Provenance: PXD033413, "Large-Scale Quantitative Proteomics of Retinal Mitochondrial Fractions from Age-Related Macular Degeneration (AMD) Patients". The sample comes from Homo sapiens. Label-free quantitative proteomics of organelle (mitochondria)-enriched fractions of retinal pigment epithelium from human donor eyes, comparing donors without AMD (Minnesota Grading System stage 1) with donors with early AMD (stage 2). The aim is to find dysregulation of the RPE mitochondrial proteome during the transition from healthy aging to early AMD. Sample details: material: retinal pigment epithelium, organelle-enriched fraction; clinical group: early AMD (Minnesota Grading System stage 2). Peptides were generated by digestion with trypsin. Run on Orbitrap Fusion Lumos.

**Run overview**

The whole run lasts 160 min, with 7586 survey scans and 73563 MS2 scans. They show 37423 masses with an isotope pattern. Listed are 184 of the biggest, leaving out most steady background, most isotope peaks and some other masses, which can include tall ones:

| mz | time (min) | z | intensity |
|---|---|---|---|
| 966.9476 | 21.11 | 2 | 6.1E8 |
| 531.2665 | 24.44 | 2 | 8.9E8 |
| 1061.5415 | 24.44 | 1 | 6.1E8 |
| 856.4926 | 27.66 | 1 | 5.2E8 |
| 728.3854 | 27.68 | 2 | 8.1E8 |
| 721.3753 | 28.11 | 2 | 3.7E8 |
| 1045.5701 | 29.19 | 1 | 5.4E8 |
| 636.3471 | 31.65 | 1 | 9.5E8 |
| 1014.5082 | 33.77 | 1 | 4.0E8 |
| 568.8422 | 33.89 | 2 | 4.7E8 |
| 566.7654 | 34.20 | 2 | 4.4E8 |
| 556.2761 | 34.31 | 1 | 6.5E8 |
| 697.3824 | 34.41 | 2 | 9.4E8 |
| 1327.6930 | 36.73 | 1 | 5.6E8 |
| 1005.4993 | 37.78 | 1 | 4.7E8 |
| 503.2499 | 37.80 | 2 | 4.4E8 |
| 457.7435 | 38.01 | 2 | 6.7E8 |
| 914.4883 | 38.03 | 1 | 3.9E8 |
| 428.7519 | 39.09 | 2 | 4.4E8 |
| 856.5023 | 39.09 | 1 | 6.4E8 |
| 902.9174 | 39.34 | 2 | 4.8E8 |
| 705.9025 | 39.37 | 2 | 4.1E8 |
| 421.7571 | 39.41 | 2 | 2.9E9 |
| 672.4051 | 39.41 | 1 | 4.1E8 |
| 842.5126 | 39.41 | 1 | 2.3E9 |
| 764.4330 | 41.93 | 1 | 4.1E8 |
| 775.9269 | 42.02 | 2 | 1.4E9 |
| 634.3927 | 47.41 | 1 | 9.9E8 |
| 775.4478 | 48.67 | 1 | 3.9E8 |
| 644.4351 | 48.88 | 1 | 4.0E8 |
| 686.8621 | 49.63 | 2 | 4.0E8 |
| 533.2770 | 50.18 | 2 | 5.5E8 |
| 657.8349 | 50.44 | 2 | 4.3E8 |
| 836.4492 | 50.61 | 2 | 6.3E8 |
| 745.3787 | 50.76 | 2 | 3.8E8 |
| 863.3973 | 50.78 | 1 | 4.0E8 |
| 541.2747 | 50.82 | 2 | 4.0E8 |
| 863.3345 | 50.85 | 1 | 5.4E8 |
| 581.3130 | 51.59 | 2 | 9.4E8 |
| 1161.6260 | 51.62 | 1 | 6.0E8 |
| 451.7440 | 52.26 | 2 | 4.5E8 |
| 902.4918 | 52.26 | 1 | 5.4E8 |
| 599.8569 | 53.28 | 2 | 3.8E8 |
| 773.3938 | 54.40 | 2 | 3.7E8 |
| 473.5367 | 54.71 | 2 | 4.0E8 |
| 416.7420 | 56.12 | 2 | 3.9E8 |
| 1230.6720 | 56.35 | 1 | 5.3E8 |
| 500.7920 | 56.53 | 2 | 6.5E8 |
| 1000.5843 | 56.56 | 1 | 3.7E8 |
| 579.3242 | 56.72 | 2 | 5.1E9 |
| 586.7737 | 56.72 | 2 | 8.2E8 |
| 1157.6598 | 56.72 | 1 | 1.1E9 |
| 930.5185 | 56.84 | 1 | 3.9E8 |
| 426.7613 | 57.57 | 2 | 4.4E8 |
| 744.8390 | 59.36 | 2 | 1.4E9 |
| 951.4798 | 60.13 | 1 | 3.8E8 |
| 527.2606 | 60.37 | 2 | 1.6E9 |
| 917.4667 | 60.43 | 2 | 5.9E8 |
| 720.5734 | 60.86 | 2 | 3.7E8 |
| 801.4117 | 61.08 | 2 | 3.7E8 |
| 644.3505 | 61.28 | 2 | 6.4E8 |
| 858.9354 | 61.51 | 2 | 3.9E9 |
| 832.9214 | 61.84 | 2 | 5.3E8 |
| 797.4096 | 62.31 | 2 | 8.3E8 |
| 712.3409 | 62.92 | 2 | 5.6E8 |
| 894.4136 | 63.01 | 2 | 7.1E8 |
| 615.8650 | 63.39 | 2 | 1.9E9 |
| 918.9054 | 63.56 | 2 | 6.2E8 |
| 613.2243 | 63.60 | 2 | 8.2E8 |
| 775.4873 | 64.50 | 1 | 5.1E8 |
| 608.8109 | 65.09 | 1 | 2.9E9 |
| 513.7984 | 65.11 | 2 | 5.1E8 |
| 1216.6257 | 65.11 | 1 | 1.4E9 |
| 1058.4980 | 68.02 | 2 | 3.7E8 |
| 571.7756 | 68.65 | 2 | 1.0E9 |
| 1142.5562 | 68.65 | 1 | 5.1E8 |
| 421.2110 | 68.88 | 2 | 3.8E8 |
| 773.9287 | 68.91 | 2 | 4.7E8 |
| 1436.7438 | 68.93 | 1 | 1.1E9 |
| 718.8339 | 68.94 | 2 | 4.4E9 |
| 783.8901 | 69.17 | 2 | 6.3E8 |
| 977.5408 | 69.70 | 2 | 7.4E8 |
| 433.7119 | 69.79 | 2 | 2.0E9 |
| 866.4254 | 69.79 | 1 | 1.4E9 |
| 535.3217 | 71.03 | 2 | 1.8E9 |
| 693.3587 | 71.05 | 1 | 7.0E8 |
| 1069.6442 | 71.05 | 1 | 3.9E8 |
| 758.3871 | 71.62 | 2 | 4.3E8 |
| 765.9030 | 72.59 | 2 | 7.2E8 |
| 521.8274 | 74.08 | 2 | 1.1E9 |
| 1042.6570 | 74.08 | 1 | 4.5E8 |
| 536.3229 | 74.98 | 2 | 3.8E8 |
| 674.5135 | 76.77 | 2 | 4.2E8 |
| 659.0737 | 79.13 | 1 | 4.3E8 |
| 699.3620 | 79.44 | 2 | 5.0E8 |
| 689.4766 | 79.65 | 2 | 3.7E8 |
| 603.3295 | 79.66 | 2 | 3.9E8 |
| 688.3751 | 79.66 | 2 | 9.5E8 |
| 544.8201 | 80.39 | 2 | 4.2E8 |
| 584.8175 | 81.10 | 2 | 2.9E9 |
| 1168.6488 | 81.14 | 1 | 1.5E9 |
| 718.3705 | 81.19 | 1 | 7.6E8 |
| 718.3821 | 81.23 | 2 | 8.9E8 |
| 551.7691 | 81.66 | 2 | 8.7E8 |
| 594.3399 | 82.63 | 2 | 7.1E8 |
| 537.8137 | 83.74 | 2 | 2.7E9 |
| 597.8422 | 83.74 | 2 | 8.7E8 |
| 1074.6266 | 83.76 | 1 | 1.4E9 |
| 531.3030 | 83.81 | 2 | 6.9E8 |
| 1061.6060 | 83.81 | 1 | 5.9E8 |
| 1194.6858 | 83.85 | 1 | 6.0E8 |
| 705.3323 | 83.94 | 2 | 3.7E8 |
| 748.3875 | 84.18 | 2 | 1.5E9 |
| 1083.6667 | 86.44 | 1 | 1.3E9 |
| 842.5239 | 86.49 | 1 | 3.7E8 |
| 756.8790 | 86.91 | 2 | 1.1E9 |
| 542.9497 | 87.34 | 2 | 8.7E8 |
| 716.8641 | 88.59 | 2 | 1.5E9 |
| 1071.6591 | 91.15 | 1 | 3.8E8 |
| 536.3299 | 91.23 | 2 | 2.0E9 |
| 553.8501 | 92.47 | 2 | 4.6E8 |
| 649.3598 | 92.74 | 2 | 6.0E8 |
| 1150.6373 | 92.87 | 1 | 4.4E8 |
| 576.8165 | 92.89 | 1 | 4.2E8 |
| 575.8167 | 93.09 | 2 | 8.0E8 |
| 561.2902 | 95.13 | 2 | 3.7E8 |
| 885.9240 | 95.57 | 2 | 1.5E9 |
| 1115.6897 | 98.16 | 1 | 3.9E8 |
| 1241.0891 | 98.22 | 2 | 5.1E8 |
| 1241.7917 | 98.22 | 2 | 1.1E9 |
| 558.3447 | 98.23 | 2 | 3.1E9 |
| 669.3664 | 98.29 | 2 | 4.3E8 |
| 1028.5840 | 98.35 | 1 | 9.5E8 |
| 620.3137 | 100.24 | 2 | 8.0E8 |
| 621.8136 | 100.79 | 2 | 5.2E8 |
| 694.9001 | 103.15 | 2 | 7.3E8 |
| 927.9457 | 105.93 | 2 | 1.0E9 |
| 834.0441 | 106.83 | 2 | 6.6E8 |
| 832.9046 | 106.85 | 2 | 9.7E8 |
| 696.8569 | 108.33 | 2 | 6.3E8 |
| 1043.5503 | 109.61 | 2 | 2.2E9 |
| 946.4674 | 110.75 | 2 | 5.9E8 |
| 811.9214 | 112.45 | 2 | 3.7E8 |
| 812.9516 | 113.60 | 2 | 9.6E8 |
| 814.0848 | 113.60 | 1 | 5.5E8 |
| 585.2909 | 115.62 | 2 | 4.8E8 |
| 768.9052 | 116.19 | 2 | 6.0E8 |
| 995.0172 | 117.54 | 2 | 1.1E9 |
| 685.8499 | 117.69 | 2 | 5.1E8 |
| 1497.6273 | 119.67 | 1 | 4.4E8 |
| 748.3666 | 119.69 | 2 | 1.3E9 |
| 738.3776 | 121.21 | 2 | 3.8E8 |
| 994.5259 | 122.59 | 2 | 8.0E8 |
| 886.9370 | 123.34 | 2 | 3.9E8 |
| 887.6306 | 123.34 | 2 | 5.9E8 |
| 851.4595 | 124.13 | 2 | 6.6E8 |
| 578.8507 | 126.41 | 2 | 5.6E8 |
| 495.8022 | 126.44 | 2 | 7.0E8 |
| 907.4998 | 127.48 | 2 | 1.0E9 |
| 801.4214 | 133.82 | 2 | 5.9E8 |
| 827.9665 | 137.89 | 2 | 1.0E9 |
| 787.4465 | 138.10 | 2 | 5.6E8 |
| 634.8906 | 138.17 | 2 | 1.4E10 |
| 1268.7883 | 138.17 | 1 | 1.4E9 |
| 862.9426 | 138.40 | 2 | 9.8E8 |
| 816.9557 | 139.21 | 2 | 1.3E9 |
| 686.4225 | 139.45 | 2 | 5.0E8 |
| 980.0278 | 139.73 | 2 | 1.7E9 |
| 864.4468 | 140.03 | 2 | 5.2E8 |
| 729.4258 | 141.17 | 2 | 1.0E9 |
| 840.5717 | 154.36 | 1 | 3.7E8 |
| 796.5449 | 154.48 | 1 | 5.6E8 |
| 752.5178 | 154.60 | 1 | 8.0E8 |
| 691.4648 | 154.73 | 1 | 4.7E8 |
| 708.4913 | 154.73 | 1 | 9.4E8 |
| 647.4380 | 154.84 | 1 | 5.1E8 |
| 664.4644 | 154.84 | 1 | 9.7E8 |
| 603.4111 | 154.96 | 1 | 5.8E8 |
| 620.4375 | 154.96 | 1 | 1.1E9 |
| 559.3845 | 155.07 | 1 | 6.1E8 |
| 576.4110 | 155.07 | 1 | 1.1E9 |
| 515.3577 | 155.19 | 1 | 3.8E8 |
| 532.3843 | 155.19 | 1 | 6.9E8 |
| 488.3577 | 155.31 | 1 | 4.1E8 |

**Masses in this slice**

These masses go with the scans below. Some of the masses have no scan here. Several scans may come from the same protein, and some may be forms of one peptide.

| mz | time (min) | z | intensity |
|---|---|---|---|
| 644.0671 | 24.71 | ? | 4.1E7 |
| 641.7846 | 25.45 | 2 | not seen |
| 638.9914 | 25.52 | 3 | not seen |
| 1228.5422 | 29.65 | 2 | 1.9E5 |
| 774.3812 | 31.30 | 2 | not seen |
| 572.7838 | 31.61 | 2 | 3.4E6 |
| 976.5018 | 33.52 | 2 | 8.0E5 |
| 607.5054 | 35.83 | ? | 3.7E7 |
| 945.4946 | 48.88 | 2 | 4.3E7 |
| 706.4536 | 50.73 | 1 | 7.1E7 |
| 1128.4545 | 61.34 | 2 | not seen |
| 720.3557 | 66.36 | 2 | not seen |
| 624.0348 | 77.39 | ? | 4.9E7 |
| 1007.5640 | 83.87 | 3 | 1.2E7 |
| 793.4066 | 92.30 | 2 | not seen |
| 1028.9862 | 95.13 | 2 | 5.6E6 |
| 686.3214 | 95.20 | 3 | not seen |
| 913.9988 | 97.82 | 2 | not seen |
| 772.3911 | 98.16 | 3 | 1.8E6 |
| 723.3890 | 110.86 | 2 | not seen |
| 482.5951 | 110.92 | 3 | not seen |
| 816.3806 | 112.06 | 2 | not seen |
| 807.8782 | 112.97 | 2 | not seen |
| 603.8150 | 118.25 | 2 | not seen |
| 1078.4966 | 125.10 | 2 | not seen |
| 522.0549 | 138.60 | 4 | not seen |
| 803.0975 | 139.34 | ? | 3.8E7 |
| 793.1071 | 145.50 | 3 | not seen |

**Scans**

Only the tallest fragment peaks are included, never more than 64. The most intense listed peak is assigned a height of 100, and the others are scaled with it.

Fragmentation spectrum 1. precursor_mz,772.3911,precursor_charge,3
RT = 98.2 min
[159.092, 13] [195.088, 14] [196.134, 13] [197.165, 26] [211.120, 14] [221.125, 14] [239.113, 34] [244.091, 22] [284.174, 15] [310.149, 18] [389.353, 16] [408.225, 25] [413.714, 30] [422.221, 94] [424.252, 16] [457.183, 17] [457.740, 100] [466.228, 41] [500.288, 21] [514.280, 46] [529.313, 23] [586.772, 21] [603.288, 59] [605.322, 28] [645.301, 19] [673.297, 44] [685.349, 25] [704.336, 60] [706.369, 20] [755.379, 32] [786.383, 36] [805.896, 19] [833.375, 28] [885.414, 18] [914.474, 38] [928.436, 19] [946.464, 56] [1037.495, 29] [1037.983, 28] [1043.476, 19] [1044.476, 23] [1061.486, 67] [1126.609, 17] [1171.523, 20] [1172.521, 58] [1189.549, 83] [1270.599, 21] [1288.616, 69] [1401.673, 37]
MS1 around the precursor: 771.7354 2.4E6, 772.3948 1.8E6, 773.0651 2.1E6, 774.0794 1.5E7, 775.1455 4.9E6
Marked peaks: 466.228 (y4), 603.288 (y5 +H), 704.336 (y6 +T), 833.375 (y7 +E), 946.464 (y8 +L), 1061.486 (y9 +D), 1189.549 (y10 +Q), 1288.616 (y11 +V), 1037.495 (y18^2), 605.322 (b5), 706.369 (b6 +T), 422.221 (b7^2 +H), 914.474 (b8 +A), 457.740 (b8^2), 514.280 (b9^2 +L), 1126.609 (b10 +V), 685.349 (b12^2 +QD), 1043.476 (y9-18), 1044.476 (y9-17), 1171.523 (y10-18), 1172.521 (y10-17), 586.772 (y10-17^2), 1270.599 (y11-18), 413.714 (b7-17^2), 195.088 (HG internal), 211.120 (TH-28 internal), 239.113 (TH internal), 244.091 (QD internal), 310.149 (THA internal), 457.183 (HGFD internal)
Putative peptide: KLTFDTHALVQDLETHGFDK - 99%
From: Coiled-coil domain-containing protein 90B, mitochondrial (CCDC90B, Q9GZT6)

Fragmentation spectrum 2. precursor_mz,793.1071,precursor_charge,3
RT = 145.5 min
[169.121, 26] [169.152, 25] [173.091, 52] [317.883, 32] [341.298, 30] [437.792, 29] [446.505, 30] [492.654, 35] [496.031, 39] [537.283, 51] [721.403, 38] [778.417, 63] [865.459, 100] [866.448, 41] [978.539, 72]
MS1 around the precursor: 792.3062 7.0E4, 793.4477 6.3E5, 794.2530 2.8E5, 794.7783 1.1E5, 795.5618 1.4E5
Marked peaks: 537.283 (y5), 721.403 (y7 +AL), 778.417 (y8 +G), 865.459 (y9 +S), 978.539 (y10 +L), 173.091 (b2 +TA)
Putative peptide: TALPAAELGLYSLVLSGALAYAGR - 90%
From: Protein-cysteine N-palmitoyltransferase HHAT-like protein (HHATL, Q9HCP6)

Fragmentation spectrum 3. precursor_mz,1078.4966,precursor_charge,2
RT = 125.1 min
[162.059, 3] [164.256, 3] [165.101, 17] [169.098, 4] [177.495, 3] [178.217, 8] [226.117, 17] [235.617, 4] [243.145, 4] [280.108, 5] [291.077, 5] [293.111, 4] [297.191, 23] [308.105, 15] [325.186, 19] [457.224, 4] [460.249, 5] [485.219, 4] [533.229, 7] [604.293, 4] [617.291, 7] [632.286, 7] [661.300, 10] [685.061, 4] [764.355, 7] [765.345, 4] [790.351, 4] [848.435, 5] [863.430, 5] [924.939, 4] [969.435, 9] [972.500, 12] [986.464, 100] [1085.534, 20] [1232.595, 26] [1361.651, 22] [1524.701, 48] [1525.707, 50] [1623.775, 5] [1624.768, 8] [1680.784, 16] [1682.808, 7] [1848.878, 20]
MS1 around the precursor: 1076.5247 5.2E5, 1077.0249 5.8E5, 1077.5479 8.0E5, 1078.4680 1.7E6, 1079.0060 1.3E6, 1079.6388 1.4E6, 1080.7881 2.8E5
Marked peaks: 661.300 (y6), 790.351 (y7 +E), 986.464 (y9 +PV), 1085.534 (y10 +V), 1232.595 (y11 +F), 1361.651 (y12 +E), 1524.701 (y13 +Y), 1848.878 (y17), 924.939 (y17^2), 308.105 (b2 +FC(+57.02)), 632.286 (b6), 1623.775 (b14), 1680.784 (b15 +G), 969.435 (y9-17), 485.219 (y9-17^2), 280.108 (a2), 169.098 (PA internal), 226.117 (PAG internal), 293.111 (YE internal), 325.186 (PAGV internal), 617.291 (PAGVYE internal), 1525.707 (y13+i), 1624.768 (b14+i)
Putative peptide: FC(+57.02)PAGVYEFVPVEQGD(-18.01)GFR - 80%; else other - 20%
From: Electron transfer flavoprotein-ubiquinone oxidoreductase, mitochondrial (ETFDH, Q16134), if the peptide is right

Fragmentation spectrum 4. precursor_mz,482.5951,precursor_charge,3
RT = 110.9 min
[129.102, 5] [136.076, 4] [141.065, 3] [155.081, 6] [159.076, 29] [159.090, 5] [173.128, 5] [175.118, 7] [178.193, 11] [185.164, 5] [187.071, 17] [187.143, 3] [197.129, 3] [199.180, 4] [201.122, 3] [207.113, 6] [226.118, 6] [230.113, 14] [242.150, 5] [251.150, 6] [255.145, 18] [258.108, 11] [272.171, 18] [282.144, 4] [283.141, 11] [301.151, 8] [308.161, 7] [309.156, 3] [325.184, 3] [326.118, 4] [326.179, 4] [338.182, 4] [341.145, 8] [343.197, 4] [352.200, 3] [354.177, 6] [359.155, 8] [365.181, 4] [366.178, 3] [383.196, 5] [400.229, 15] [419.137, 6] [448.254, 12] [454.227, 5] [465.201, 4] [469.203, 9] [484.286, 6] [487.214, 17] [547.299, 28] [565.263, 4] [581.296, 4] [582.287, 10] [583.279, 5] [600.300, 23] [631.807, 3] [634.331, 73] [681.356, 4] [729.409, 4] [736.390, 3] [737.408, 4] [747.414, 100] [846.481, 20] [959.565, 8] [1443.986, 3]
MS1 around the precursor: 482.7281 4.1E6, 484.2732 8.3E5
Marked peaks: 175.118 (y1 +R), 272.171 (y2 +P), 400.229 (y3 +Q), 547.299 (y4 +F), 634.331 (y5 +S), 747.414 (y6 +L), 846.481 (y7 +V), 959.565 (y8 +L), 187.071 (b2 +DA), 258.108 (b3 +A), 359.155 (b4 +T), 487.214 (b5 +Q), 600.300 (b6 +L), 255.145 (y2-17), 309.156 (y5-17^2), 729.409 (y6-18), 341.145 (b4-18), 469.203 (b5-18), 582.287 (b6-18), 681.356 (b7-18), 159.076 (a2), 230.113 (a3), 173.128 (LS-28 internal), 201.122 (LS internal), 226.118 (QP internal), 242.150 (QL internal), 283.141 (ATQ-18 internal), 301.151 (ATQ internal), 325.184 (TQL-18 internal), 343.197 (TQL internal)
Putative peptide: DAATQLVLSFQPR - 99%
From: G-protein coupled receptor 143 (GPR143, P51810)

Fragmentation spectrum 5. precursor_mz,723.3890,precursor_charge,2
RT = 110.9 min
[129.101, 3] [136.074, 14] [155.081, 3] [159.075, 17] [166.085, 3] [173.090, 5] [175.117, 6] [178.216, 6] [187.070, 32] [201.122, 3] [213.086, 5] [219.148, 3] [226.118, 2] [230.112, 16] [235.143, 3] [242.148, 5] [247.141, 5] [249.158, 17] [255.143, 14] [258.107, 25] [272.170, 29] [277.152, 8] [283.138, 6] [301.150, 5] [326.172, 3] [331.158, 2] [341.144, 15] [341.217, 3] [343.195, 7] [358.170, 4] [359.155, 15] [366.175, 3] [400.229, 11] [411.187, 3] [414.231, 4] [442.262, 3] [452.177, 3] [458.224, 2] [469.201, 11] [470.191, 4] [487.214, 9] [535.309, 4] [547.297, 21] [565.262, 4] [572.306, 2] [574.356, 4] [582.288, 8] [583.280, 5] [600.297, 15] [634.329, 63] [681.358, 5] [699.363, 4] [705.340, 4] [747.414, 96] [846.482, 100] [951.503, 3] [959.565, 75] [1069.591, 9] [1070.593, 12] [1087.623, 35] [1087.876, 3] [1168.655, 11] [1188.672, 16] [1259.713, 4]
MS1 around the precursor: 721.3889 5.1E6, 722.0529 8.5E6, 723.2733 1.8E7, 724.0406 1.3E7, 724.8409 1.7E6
Same neutral mass as scan 4, in a different charge state and at about the same time. The peaks in common include scan 4's y1, y2, y3, y4, y5, y6, y7 and y8.
Marked peaks: 175.117 (y1 +R), 272.170 (y2 +P), 400.229 (y3 +Q), 547.297 (y4 +F), 634.329 (y5 +S), 747.414 (y6 +L), 846.482 (y7 +V), 959.565 (y8 +L), 1087.623 (y9 +Q), 1188.672 (y10 +T), 1259.713 (y11 +A), 187.070 (b2 +DA), 258.107 (b3 +A), 359.155 (b4 +T), 487.214 (b5 +Q), 600.297 (b6 +L), 699.363 (b7 +V), 255.143 (y2-17), 1070.593 (y9-17), 535.309 (y9-18^2), 341.144 (b4-18), 469.201 (b5-18), 470.191 (b5-17), 582.288 (b6-18), 681.358 (b7-18), 159.075 (a2), 230.112 (a3), 331.158 (a4), 572.306 (a6), 155.081 (AT-18 internal), 173.090 (AT internal), 201.122 (LS internal), 226.118 (QP internal), 242.148 (QL internal), 283.138 (ATQ-18 internal), 301.150 (ATQ internal), 341.217 (QLV internal), 343.195 (TQL internal), 414.231 (ATQL internal), 442.262 (TQLV internal)
Putative peptide: DAATQLVLSFQPR - 99%
From: G-protein coupled receptor 143 (GPR143, P51810)

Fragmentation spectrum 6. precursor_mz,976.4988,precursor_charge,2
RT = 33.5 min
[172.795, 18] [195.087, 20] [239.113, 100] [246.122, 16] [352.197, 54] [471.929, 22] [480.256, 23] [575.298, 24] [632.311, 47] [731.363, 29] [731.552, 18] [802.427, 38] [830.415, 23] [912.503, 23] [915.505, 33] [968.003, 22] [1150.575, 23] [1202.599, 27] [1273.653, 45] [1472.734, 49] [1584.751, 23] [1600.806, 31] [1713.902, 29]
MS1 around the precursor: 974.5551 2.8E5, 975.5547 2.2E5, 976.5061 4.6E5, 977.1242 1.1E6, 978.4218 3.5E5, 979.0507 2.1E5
Marked peaks: 575.298 (y4), 632.311 (y5 +G), 802.427 (y7 +AV), 915.505 (y8 +I), 1202.599 (y11 +ASE), 1273.653 (y12 +A), 1472.734 (y14 +AQ), 1600.806 (y15 +Q), 1713.902 (y16 +L), 239.113 (b2 +TH), 352.197 (b3 +L), 480.256 (b4 +Q), 1150.575 (b11), 968.003 (prec-17^2), 195.087 (GH internal)
Putative peptide: THLQAQAASEIAVGHQYK - 99%
From: Solute carrier family 25 member 35 (SLC25A35, Q3KQZ1)

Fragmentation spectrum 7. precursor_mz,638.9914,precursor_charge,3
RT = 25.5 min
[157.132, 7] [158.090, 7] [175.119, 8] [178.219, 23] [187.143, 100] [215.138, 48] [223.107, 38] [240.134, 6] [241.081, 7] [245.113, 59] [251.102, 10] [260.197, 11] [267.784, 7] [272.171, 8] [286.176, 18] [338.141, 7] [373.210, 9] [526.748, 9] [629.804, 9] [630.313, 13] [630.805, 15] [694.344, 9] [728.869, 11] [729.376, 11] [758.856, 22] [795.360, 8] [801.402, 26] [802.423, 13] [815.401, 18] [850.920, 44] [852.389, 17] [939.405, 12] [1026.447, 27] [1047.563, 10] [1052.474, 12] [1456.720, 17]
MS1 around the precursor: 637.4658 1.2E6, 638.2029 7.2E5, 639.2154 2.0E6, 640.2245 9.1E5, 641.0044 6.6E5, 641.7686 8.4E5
Marked peaks: 245.113 (y2 +PE), 373.210 (y3 +K), 694.344 (y11^2), 758.856 (y12^2 +E), 815.401 (y13^2 +L), 850.920 (y14^2 +A), 215.138 (b2 +TL), 286.176 (b3 +A), 187.143 (a2)
Putative peptide: TLALEEEQKQDKEKPE - 90%
From: Protein-cysteine N-palmitoyltransferase HHAT-like protein (HHATL, Q9HCP6)

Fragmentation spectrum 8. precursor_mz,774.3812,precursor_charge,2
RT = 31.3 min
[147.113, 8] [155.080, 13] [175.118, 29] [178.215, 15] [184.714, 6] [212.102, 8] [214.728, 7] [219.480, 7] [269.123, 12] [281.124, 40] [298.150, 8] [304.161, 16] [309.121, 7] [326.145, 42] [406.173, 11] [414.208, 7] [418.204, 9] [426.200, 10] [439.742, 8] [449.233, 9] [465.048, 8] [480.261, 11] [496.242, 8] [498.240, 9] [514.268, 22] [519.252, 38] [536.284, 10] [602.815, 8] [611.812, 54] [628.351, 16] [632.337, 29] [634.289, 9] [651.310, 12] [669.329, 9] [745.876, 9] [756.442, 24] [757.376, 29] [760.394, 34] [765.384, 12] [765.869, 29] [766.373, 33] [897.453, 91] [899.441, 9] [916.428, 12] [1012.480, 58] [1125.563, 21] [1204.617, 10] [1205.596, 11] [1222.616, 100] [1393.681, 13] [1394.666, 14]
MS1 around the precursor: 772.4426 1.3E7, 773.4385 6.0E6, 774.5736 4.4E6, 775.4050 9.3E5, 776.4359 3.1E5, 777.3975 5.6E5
Marked peaks: 175.118 (y1 +R), 304.161 (y2 +E), 418.204 (y3 +N), 519.252 (y4 +T), 632.337 (y5 +I), 760.394 (y6 +Q), 897.453 (y7 +H), 449.233 (y7^2), 1012.480 (y8 +D), 1125.563 (y9 +L), 1222.616 (y10 +P), 611.812 (y10^2), 1393.681 (y12 +GN), 745.876 (y13^2 +P), 155.080 (b2 +GP), 212.102 (b3 +G), 326.145 (b4 +N), 536.284 (b6 +PL), 651.310 (b7 +D), 916.428 (b9 +HQ), 1205.596 (y10-17), 309.121 (b4-17), 406.173 (b5-17), 298.150 (a4), 765.869 (prec-17^2), 269.123 (PGN internal), 766.373 (prec-17^2+i)
Putative peptide: GPGNPLDHQITNER - 99%
From: Melanoma inhibitory activity protein 2 (MIA2, Q96PC5) (or a close relative)

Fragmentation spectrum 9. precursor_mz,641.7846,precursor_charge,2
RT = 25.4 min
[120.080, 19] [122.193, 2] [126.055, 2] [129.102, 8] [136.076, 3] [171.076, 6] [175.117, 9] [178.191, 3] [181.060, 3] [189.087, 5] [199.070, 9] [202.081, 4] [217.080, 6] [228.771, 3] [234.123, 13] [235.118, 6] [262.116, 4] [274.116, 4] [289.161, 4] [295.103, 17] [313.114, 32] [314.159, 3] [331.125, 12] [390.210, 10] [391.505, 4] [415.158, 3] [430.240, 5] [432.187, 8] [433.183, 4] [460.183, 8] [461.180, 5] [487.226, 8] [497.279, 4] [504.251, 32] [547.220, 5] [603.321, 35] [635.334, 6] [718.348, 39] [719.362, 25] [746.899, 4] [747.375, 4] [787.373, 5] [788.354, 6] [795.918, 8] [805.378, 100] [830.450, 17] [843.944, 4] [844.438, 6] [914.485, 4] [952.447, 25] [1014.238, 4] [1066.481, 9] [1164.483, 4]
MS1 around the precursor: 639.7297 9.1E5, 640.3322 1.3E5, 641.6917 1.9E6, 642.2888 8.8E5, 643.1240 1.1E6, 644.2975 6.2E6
Marked peaks: 175.117 (y1 +R), 289.161 (y2 +N), 390.210 (y3 +T), 504.251 (y4 +N), 603.321 (y5 +V), 718.348 (y6 +D), 805.378 (y7 +S), 952.447 (y8 +F), 1066.481 (y9 +N), 217.080 (b2 +ES), 331.125 (b3 +N), 487.226 (y4-17), 787.373 (y7-18), 788.354 (y7-17), 199.070 (b2-18), 313.114 (b3-18), 460.183 (b4-18), 547.220 (b5-18), 189.087 (a2), 202.081 (SN internal), 234.123 (NF-28 internal), 262.116 (NF internal), 120.080 (Imm-F)
Putative peptide: ESNFSDVNTNR - 99%
From: G-protein coupled receptor-associated protein LMBRD2 (LMBRD2, Q68DH5)

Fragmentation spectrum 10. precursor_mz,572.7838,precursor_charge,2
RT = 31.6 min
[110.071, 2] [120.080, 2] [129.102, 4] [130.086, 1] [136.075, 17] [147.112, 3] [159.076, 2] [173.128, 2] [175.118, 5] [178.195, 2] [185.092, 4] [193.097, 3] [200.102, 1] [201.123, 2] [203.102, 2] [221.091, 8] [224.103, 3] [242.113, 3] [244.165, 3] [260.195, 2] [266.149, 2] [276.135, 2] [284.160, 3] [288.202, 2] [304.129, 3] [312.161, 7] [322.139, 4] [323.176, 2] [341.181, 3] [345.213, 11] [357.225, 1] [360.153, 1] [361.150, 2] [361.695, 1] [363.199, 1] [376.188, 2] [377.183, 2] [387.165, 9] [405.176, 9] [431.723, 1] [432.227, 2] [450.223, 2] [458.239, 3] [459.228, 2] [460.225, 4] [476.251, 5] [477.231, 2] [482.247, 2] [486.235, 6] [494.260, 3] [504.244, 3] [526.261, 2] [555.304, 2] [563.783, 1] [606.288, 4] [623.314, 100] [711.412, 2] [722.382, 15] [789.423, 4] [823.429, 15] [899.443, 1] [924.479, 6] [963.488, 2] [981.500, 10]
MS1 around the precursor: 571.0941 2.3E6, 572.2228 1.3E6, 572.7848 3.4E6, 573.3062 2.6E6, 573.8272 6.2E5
Marked peaks: 175.118 (y1 +R), 363.199 (y3 +TS), 526.261 (y4 +Y), 623.314 (y5 +P), 312.161 (y5^2), 722.382 (y6 +V), 361.695 (y6^2), 823.429 (y7 +T), 924.479 (y8 +T), 981.500 (y9 +G), 221.091 (b2 +YG), 322.139 (b3 +T), 606.288 (y5-17), 963.488 (y9-18), 482.247 (y9-18^2), 304.129 (b3-18), 405.176 (b4-18), 504.244 (b5-18), 193.097 (a2), 563.783 (prec-18^2), 159.076 (GT internal), 173.128 (TV-28 internal), 185.092 (TT-18 internal), 201.123 (TV internal), 203.102 (TT internal), 136.075 (Imm-Y)
Putative peptide: YGTTVPYTSR - 99%
From: MAGUK p55 subfamily member 2 (MPP2, Q14168)

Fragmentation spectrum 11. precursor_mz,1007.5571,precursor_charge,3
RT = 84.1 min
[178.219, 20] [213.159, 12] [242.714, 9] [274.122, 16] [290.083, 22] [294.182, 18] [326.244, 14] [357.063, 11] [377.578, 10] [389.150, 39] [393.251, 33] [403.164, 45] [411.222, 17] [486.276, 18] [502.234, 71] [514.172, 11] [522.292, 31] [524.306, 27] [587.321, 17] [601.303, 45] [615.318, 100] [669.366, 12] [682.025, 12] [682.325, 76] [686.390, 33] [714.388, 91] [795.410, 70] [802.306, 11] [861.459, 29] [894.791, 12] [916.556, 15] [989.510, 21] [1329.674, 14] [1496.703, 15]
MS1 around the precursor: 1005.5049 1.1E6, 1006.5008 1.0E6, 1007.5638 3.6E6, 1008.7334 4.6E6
Marked peaks: no ion series assigned
Putative peptide: unidentified

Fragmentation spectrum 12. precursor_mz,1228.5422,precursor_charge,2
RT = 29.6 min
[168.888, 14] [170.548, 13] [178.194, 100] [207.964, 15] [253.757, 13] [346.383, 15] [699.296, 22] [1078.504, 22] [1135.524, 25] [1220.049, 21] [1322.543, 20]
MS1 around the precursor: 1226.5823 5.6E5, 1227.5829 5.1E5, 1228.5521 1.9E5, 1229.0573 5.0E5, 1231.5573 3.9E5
Marked peaks: 1078.504 (y9), 1135.524 (y10 +G), 699.296 (b6), 1220.049 (prec-17^2)
Putative peptide: MIDMHAHYNAHGPPHTMQPDR - 60%; else other - 40%
From: Sickle tail protein homolog (KIAA1217, Q5T5P2), if the peptide is right

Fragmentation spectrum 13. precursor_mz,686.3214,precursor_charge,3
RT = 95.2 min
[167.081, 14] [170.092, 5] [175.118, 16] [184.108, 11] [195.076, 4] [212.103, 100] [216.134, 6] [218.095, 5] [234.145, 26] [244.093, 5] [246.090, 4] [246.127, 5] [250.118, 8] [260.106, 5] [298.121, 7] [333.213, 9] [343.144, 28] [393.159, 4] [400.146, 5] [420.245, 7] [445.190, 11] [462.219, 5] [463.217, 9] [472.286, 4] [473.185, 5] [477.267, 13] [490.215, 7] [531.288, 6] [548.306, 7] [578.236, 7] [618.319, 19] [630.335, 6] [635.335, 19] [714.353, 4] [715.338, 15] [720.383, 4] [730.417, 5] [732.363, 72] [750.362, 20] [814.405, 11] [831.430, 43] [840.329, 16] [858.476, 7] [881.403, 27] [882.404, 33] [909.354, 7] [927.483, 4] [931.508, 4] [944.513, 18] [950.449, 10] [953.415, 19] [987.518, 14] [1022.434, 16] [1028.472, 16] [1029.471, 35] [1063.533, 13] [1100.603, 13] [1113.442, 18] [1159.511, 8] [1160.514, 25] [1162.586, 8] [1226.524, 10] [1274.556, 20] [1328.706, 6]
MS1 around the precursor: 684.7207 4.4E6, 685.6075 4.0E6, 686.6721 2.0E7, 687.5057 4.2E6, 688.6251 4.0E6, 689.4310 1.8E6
Marked peaks: 175.118 (y1 +R), 531.288 (y4 +NLE), 618.319 (y5 +S), 732.363 (y6 +N), 831.430 (y7 +V), 944.513 (y8 +L), 578.236 (b5), 840.329 (b7 +FD), 953.415 (b8 +L), 1113.442 (b9 +C(+57.02)), 1226.524 (b10 +L), 714.353 (y6-18), 715.338 (y6-17), 814.405 (y7-17), 927.483 (y8-17), 250.118 (a3)
Putative peptide: GYGHYFDLC(+57.02)LVNSNLER - 99%
From: MAGUK p55 subfamily member 2 (MPP2, Q14168)

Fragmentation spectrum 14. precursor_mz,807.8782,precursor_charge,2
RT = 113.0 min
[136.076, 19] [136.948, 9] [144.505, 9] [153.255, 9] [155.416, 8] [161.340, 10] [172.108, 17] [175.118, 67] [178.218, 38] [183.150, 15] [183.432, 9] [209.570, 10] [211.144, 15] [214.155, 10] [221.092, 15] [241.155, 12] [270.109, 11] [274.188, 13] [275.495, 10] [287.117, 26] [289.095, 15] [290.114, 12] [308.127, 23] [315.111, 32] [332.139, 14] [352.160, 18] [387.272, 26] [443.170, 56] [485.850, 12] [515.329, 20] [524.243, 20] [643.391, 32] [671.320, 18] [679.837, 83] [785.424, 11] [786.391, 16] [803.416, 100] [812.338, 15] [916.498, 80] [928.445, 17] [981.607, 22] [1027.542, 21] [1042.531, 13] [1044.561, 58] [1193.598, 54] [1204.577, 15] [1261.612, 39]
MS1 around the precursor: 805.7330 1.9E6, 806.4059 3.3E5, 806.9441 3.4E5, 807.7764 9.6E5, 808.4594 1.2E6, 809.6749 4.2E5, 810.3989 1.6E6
Marked peaks: no ion series assigned
Putative peptide: no reliable match

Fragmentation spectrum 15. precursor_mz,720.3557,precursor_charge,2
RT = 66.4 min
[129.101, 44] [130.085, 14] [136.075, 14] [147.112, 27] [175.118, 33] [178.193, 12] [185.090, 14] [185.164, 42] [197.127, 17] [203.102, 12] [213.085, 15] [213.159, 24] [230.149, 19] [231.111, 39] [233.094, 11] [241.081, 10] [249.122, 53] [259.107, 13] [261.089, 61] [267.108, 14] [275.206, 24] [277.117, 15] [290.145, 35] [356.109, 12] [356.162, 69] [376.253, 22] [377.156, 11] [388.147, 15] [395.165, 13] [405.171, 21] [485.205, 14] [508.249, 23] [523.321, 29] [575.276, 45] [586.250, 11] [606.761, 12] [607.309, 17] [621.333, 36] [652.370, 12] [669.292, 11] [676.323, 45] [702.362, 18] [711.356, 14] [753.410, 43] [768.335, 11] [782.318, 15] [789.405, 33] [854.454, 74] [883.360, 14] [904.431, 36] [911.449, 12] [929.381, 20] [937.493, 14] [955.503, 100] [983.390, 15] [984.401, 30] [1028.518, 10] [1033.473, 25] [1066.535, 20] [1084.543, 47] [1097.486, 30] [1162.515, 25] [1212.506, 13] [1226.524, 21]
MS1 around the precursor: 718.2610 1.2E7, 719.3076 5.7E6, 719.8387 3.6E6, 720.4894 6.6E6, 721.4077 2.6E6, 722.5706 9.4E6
Marked peaks: 147.112 (y1 +K), 275.206 (y2 +K), 376.253 (y3 +T), 523.321 (y4 +F), 753.410 (y6 +TE), 854.454 (y7 +T), 955.503 (y8 +T), 1084.543 (y9 +E), 356.162 (b3 +(-17.03)-QLM), 485.205 (b4 +E), 586.250 (b5 +T), 129.101 (y1-18), 130.085 (y1-17), 937.493 (y8-18), 1066.535 (y9-18), 669.292 (b6-18), 197.127 (a2)
Putative peptide: (-17.03)-QLMETTTEFTKK - 99%
From: Coiled-coil domain-containing protein 90B, mitochondrial (CCDC90B, Q9GZT6)
Probably co-isolated: EFEEDLTGIDDR, charge 2, m/z 719.82; its peaks: 175.118 (y1), 277.117 (b2), 290.145 (y2), 405.171 (y3), 575.276 (y5), 676.323 (y6), 789.405 (y7), 904.431 (y8), 1033.473 (y9), 1162.515 (y10)

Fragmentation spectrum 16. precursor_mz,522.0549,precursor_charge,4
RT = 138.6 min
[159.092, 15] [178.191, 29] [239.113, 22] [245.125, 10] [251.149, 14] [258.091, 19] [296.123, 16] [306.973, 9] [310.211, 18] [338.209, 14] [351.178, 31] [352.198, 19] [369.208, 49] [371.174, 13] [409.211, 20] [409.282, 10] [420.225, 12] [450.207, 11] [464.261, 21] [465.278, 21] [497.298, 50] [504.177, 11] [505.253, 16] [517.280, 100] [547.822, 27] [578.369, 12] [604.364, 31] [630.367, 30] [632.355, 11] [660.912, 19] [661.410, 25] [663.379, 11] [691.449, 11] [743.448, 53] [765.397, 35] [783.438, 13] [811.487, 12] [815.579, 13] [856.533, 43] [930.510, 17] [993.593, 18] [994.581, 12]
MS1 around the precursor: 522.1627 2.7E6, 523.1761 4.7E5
Marked peaks: 420.225 (y3 +C(+57.02)LK), 517.280 (y4 +P), 630.367 (y5 +L), 743.448 (y6 +L), 856.533 (y7 +L), 993.593 (y8 +H), 497.298 (y8^2), 547.822 (y9^2 +T), 604.364 (y10^2 +L), 660.912 (y11^2 +L), 811.487 (y14^2 +GPF), 351.178 (b3 +VNH), 464.261 (b4 +I), 765.397 (b7 +GPF), 663.379 (b12-17^2), 239.113 (TH internal), 251.149 (HI internal), 258.091 (PC(+57.02) internal), 352.198 (LTH internal), 371.174 (LPC(+57.02) internal), 465.278 (LLTH internal), 661.410 (y11^2+i)
Putative peptide: VNHIGPFLLTHLLLPC(+57.02)LK - 99%
From: Dehydrogenase/reductase SDR family member 13 (DHRS13, Q6UX07)

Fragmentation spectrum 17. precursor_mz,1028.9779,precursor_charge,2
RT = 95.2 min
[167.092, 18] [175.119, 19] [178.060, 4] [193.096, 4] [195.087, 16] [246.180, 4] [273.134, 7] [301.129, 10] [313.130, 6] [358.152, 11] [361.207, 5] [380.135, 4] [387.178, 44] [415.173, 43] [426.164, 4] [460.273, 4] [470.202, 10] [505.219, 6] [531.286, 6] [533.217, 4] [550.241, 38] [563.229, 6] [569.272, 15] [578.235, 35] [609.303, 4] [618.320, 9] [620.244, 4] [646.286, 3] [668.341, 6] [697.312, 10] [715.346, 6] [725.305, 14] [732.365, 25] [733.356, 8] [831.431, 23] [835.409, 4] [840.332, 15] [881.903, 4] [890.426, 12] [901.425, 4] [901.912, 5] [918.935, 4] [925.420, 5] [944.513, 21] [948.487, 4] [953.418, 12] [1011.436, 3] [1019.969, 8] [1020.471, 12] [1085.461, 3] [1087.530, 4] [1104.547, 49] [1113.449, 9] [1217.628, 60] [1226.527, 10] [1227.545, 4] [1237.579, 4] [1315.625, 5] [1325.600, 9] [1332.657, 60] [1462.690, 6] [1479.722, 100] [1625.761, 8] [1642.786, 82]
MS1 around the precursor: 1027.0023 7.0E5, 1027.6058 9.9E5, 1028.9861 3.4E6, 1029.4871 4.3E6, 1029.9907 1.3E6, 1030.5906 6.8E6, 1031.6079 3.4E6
The same neutral mass as scan 13, at another charge and at about the same time. Shared peaks include scan 13's b9, b10, y1, y4, y5, y6, y7 and y8.
Marked peaks: 175.119 (y1 +R), 531.286 (y4 +NLE), 618.320 (y5 +S), 732.365 (y6 +N), 831.431 (y7 +V), 944.513 (y8 +L), 1104.547 (y9 +C(+57.02)), 1217.628 (y10 +L), 1332.657 (y11 +D), 1479.722 (y12 +F), 1642.786 (y13 +Y), 890.426 (y14^2 +H), 918.935 (y15^2 +G), 415.173 (b4), 578.235 (b5 +Y), 725.305 (b6 +F), 840.332 (b7 +D), 953.418 (b8 +L), 1113.449 (b9 +C(+57.02)), 1226.527 (b10 +L), 1325.600 (b11 +V), 1087.530 (y9-17), 1315.625 (y11-17), 1462.690 (y12-17), 1625.761 (y13-17), 193.096 (a2), 387.178 (a4), 550.241 (a5), 697.312 (a6), 925.420 (a8), 1019.969 (prec-18^2), 1020.471 (prec-17^2), 167.092 (GH-28 internal), 195.087 (GH internal), 273.134 (HY-28 internal), 301.129 (HY internal), 358.152 (YGH internal), 426.164 (YFD internal), 505.219 (GHYF internal)
Putative peptide: GYGHYFDLC(+57.02)LVNSNLER - 99%
From: MAGUK p55 subfamily member 2 (MPP2, Q14168)

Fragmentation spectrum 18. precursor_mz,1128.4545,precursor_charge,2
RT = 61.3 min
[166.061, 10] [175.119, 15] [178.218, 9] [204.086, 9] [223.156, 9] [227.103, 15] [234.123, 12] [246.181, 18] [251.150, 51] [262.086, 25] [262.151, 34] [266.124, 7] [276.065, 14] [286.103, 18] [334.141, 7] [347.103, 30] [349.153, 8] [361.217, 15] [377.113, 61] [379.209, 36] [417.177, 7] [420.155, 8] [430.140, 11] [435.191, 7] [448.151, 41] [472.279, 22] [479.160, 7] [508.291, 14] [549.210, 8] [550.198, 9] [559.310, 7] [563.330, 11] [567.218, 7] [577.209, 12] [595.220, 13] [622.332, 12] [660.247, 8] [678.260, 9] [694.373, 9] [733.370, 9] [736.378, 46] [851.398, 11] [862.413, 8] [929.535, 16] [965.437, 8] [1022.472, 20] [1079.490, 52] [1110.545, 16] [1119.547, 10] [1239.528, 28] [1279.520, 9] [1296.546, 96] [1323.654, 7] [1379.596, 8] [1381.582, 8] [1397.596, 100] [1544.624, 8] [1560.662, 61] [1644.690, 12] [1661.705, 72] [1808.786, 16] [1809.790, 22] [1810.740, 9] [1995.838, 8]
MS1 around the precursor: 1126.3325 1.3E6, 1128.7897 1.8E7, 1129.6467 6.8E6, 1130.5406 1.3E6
Marked peaks: 175.119 (y1 +R), 262.151 (y2 +S), 361.217 (y3 +V), 508.291 (y4 +F), 622.332 (y5 +N), 736.378 (y6 +N), 851.398 (y7 +D), 965.437 (y8 +N), 1022.472 (y9 +G), 1079.490 (y10 +G), 1239.528 (y11 +C(+57.02)), 1296.546 (y12 +G), 1397.596 (y13 +T), 1560.662 (y14 +Y), 1661.705 (y15 +T), 1808.786 (y16 +F), 262.086 (b2 +TC(+57.02)), 377.113 (b3 +D), 448.151 (b4 +A), 595.220 (b5 +F), 1279.520 (y12-17), 1379.596 (y13-18), 1644.690 (y15-17), 430.140 (b4-18), 577.209 (b5-18), 678.260 (b6-18), 420.155 (a4), 276.065 (C(+57.02)D internal), 334.141 (DAF internal), 347.103 (C(+57.02)DA internal), 435.191 (DAFT internal), 1809.790 (y16+i)
Putative peptide: TC(+57.02)DAFTYTGC(+57.02)GGNDNNFVSR - 99%
From: Tissue factor pathway inhibitor 2 (TFPI2, P48307)

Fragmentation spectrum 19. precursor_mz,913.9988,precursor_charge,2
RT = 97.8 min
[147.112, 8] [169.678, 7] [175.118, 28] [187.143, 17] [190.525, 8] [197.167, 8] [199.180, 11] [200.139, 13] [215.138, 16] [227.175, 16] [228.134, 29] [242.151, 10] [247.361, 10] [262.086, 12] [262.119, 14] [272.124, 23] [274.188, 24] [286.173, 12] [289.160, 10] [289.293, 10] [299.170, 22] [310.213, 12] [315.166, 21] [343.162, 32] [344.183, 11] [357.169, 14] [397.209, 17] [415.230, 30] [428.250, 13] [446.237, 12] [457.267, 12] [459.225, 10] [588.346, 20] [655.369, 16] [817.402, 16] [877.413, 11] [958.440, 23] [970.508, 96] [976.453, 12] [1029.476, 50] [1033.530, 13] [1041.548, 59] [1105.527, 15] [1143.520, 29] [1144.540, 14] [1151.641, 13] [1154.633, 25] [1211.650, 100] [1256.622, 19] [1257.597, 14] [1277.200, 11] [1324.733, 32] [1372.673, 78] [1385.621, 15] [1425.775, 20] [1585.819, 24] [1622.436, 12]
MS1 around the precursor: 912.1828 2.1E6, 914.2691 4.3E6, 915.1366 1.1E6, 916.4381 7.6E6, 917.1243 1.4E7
Marked peaks: 175.118 (y1 +R), 289.160 (y2 +N), 970.508 (y8), 1041.548 (y9 +A), 1154.633 (y10 +I), 1211.650 (y11 +G), 1324.733 (y12 +I), 1425.775 (y13 +T), 1585.819 (y14 +C(+57.02)), 242.151 (GIA internal)
Putative peptide: KIC(+57.02)TIGIAPWGVIENR - 99%
From: Transient receptor potential cation channel subfamily M member 7 (TRPM7, Q96QT4)

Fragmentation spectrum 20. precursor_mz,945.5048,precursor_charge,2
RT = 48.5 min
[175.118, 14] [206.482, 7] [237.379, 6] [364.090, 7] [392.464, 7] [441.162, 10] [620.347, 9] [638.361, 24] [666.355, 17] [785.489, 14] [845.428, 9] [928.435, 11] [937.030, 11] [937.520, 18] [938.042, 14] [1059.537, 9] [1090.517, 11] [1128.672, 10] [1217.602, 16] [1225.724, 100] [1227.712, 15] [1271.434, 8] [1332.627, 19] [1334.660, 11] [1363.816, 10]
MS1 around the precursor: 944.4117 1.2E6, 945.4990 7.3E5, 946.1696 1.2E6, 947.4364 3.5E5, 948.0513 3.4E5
Marked peaks: no ion series assigned
Putative peptide: not identified

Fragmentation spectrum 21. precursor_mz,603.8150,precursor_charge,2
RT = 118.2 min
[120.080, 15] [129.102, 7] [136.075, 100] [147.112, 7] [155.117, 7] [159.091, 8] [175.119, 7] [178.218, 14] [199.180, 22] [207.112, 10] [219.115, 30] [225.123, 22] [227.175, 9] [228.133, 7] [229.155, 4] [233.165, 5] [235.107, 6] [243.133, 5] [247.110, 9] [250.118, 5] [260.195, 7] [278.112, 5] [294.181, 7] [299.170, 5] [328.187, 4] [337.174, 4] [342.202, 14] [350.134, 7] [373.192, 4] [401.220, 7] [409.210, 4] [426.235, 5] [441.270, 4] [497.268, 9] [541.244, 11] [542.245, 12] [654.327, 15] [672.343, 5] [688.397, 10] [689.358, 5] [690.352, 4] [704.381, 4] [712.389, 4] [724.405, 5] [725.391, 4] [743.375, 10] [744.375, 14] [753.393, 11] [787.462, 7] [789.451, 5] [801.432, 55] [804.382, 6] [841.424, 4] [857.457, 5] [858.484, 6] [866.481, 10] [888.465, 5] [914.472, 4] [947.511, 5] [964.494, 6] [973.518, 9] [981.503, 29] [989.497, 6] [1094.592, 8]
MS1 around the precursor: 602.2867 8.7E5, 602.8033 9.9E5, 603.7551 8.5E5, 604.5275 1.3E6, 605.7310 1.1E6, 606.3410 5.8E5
Marked peaks: 147.112 (y1 +K), 260.195 (y2 +L), 704.381 (y6), 801.432 (y7 +P), 401.220 (y7^2), 964.494 (y8 +Y), 243.133 (b2 +(+42.01)-SL), 129.102 (y1-18), 225.123 (b2-18), 542.245 (PSLED internal), 136.075 (Imm-Y)
Putative peptide: (+42.01)-SLYPSLEDLK - 99%
From: Syntenin-1 (SDCBP, O00560) (or a close relative)

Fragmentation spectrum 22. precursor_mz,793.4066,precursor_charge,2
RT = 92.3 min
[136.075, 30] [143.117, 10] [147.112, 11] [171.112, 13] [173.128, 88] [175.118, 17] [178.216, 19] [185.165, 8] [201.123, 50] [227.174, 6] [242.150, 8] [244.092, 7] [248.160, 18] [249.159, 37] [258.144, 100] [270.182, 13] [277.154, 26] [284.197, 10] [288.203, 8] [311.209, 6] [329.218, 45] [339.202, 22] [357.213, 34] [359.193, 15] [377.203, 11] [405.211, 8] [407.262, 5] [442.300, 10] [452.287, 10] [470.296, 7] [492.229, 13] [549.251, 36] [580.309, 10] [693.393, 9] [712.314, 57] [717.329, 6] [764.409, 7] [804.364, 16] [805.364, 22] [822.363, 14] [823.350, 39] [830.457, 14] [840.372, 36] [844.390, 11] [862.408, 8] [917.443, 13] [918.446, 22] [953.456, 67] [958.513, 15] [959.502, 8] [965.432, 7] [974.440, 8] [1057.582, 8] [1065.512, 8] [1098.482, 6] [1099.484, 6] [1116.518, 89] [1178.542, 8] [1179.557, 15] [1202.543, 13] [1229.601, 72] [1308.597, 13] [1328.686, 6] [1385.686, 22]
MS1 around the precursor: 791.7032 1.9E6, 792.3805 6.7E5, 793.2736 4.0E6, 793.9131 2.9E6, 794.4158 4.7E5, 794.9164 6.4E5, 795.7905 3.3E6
Marked peaks: 147.112 (y1 +K), 248.160 (y2 +T), 377.203 (y3 +E), 492.229 (y4 +D), 549.251 (y5 +G), 712.314 (y6 +Y), 840.372 (y7 +Q), 953.456 (y8 +L), 1116.518 (y9 +Y), 1229.601 (y10 +L), 1385.686 (y12 +GV), 201.123 (b2 +SL), 258.144 (b3 +G), 357.213 (b4 +V), 470.296 (b5 +L), 359.193 (y3-18), 822.363 (y7-18), 823.350 (y7-17), 1099.484 (y9-17), 339.202 (b4-18), 452.287 (b5-18), 173.128 (a2), 329.218 (a4), 442.300 (a5), 143.117 (LG-28 internal), 171.112 (LG internal), 242.150 (LQ internal), 249.159 (LY-28 internal), 270.182 (LGV internal), 277.154 (LY internal), 405.211 (YLQ internal), 136.075 (Imm-Y)
Putative peptide: SLGVLYLQYGDETK - 99%
From: Sickle tail protein homolog (KIAA1217, Q5T5P2)

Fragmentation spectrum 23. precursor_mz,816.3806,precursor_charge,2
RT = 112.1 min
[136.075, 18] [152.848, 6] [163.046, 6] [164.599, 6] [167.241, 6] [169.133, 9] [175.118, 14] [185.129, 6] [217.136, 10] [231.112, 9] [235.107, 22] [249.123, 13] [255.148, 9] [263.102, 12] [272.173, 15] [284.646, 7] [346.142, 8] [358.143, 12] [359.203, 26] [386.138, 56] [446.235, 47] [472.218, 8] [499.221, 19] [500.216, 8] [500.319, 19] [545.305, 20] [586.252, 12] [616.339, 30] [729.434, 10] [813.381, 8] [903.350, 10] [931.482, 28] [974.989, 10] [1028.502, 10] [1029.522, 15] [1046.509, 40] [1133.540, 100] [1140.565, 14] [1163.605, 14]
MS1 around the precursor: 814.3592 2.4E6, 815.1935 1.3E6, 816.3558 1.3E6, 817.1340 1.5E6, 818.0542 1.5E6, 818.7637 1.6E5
Marked peaks: 175.118 (y1 +R), 1046.509 (y8), 1133.540 (y9 +S), 249.123 (b2 +TF), 499.221 (b4 +SY), 586.252 (b5 +S), 1028.502 (y8-18), 231.112 (b2-18), 136.075 (Imm-Y)
Putative peptide: TFSYSSSFQRHER - 55%; else other - 45%
From: Zinc finger protein 564 (ZNF564, Q8TBZ8), if the peptide is right

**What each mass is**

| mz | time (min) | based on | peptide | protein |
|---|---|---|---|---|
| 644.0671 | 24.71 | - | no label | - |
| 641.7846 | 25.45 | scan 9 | ESNFSDVNTNR | LMBRD2 |
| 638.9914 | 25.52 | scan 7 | TLALEEEQKQDKEKPE | HHATL |
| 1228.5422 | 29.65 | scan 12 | MIDMHAHYNAHGPPHTMQPDR (uncertain) | KIAA1217, if the peptide is right |
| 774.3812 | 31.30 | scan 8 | GPGNPLDHQITNER | MIA2 (or a close relative) |
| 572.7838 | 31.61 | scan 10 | YGTTVPYTSR | MPP2 |
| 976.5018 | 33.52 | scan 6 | THLQAQAASEIAVGHQYK | SLC25A35 |
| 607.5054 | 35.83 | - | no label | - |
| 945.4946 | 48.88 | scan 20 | no label | - |
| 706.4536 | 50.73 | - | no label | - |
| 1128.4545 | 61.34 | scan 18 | TC(+57.02)DAFTYTGC(+57.02)GGNDNNFVSR | TFPI2 |
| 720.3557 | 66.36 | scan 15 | (-17.03)-QLMETTTEFTKK | CCDC90B |
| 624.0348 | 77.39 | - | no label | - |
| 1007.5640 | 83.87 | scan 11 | no label | - |
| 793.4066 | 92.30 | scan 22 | SLGVLYLQYGDETK | KIAA1217 |
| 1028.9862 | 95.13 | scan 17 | GYGHYFDLC(+57.02)LVNSNLER | MPP2 |
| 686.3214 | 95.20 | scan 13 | GYGHYFDLC(+57.02)LVNSNLER | MPP2 |
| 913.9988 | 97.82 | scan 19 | KIC(+57.02)TIGIAPWGVIENR | TRPM7 |
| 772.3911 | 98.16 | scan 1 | KLTFDTHALVQDLETHGFDK | CCDC90B |
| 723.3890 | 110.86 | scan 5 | DAATQLVLSFQPR | GPR143 |
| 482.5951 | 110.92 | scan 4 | DAATQLVLSFQPR | GPR143 |
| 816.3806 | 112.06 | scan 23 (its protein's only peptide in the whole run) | TFSYSSSFQRHER (uncertain) | ZNF564, if the peptide is right (rests on one peptide) |
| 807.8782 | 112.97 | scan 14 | no label | - |
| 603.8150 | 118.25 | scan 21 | (+42.01)-SLYPSLEDLK | SDCBP (or a close relative) |
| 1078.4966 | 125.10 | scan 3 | FC(+57.02)PAGVYEFVPVEQGD(-18.01)GFR (uncertain) | ETFDH, if the peptide is right |
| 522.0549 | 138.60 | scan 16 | VNHIGPFLLTHLLLPC(+57.02)LK | DHRS13 |
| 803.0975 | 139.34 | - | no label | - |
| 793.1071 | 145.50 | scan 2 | TALPAAELGLYSLVLSGALAYAGR | HHATL |

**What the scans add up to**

- Scans 1 and 15: 2 peptides of Coiled-coil domain-containing protein 90B, mitochondrial (CCDC90B, Q9GZT6). These scans cover residues 58-77 and 187-198 of its 254 residues.
- Scans 2 and 7: 2 peptides of Protein-cysteine N-palmitoyltransferase HHAT-like protein (HHATL, Q9HCP6). These scans cover residues 5-28 and 489-504 of its 504 residues.
- Scans 10, 13 and 17: 2 peptides of MAGUK p55 subfamily member 2 (MPP2, Q14168). These scans cover residues 402-411 and 535-551 of its 576 residues.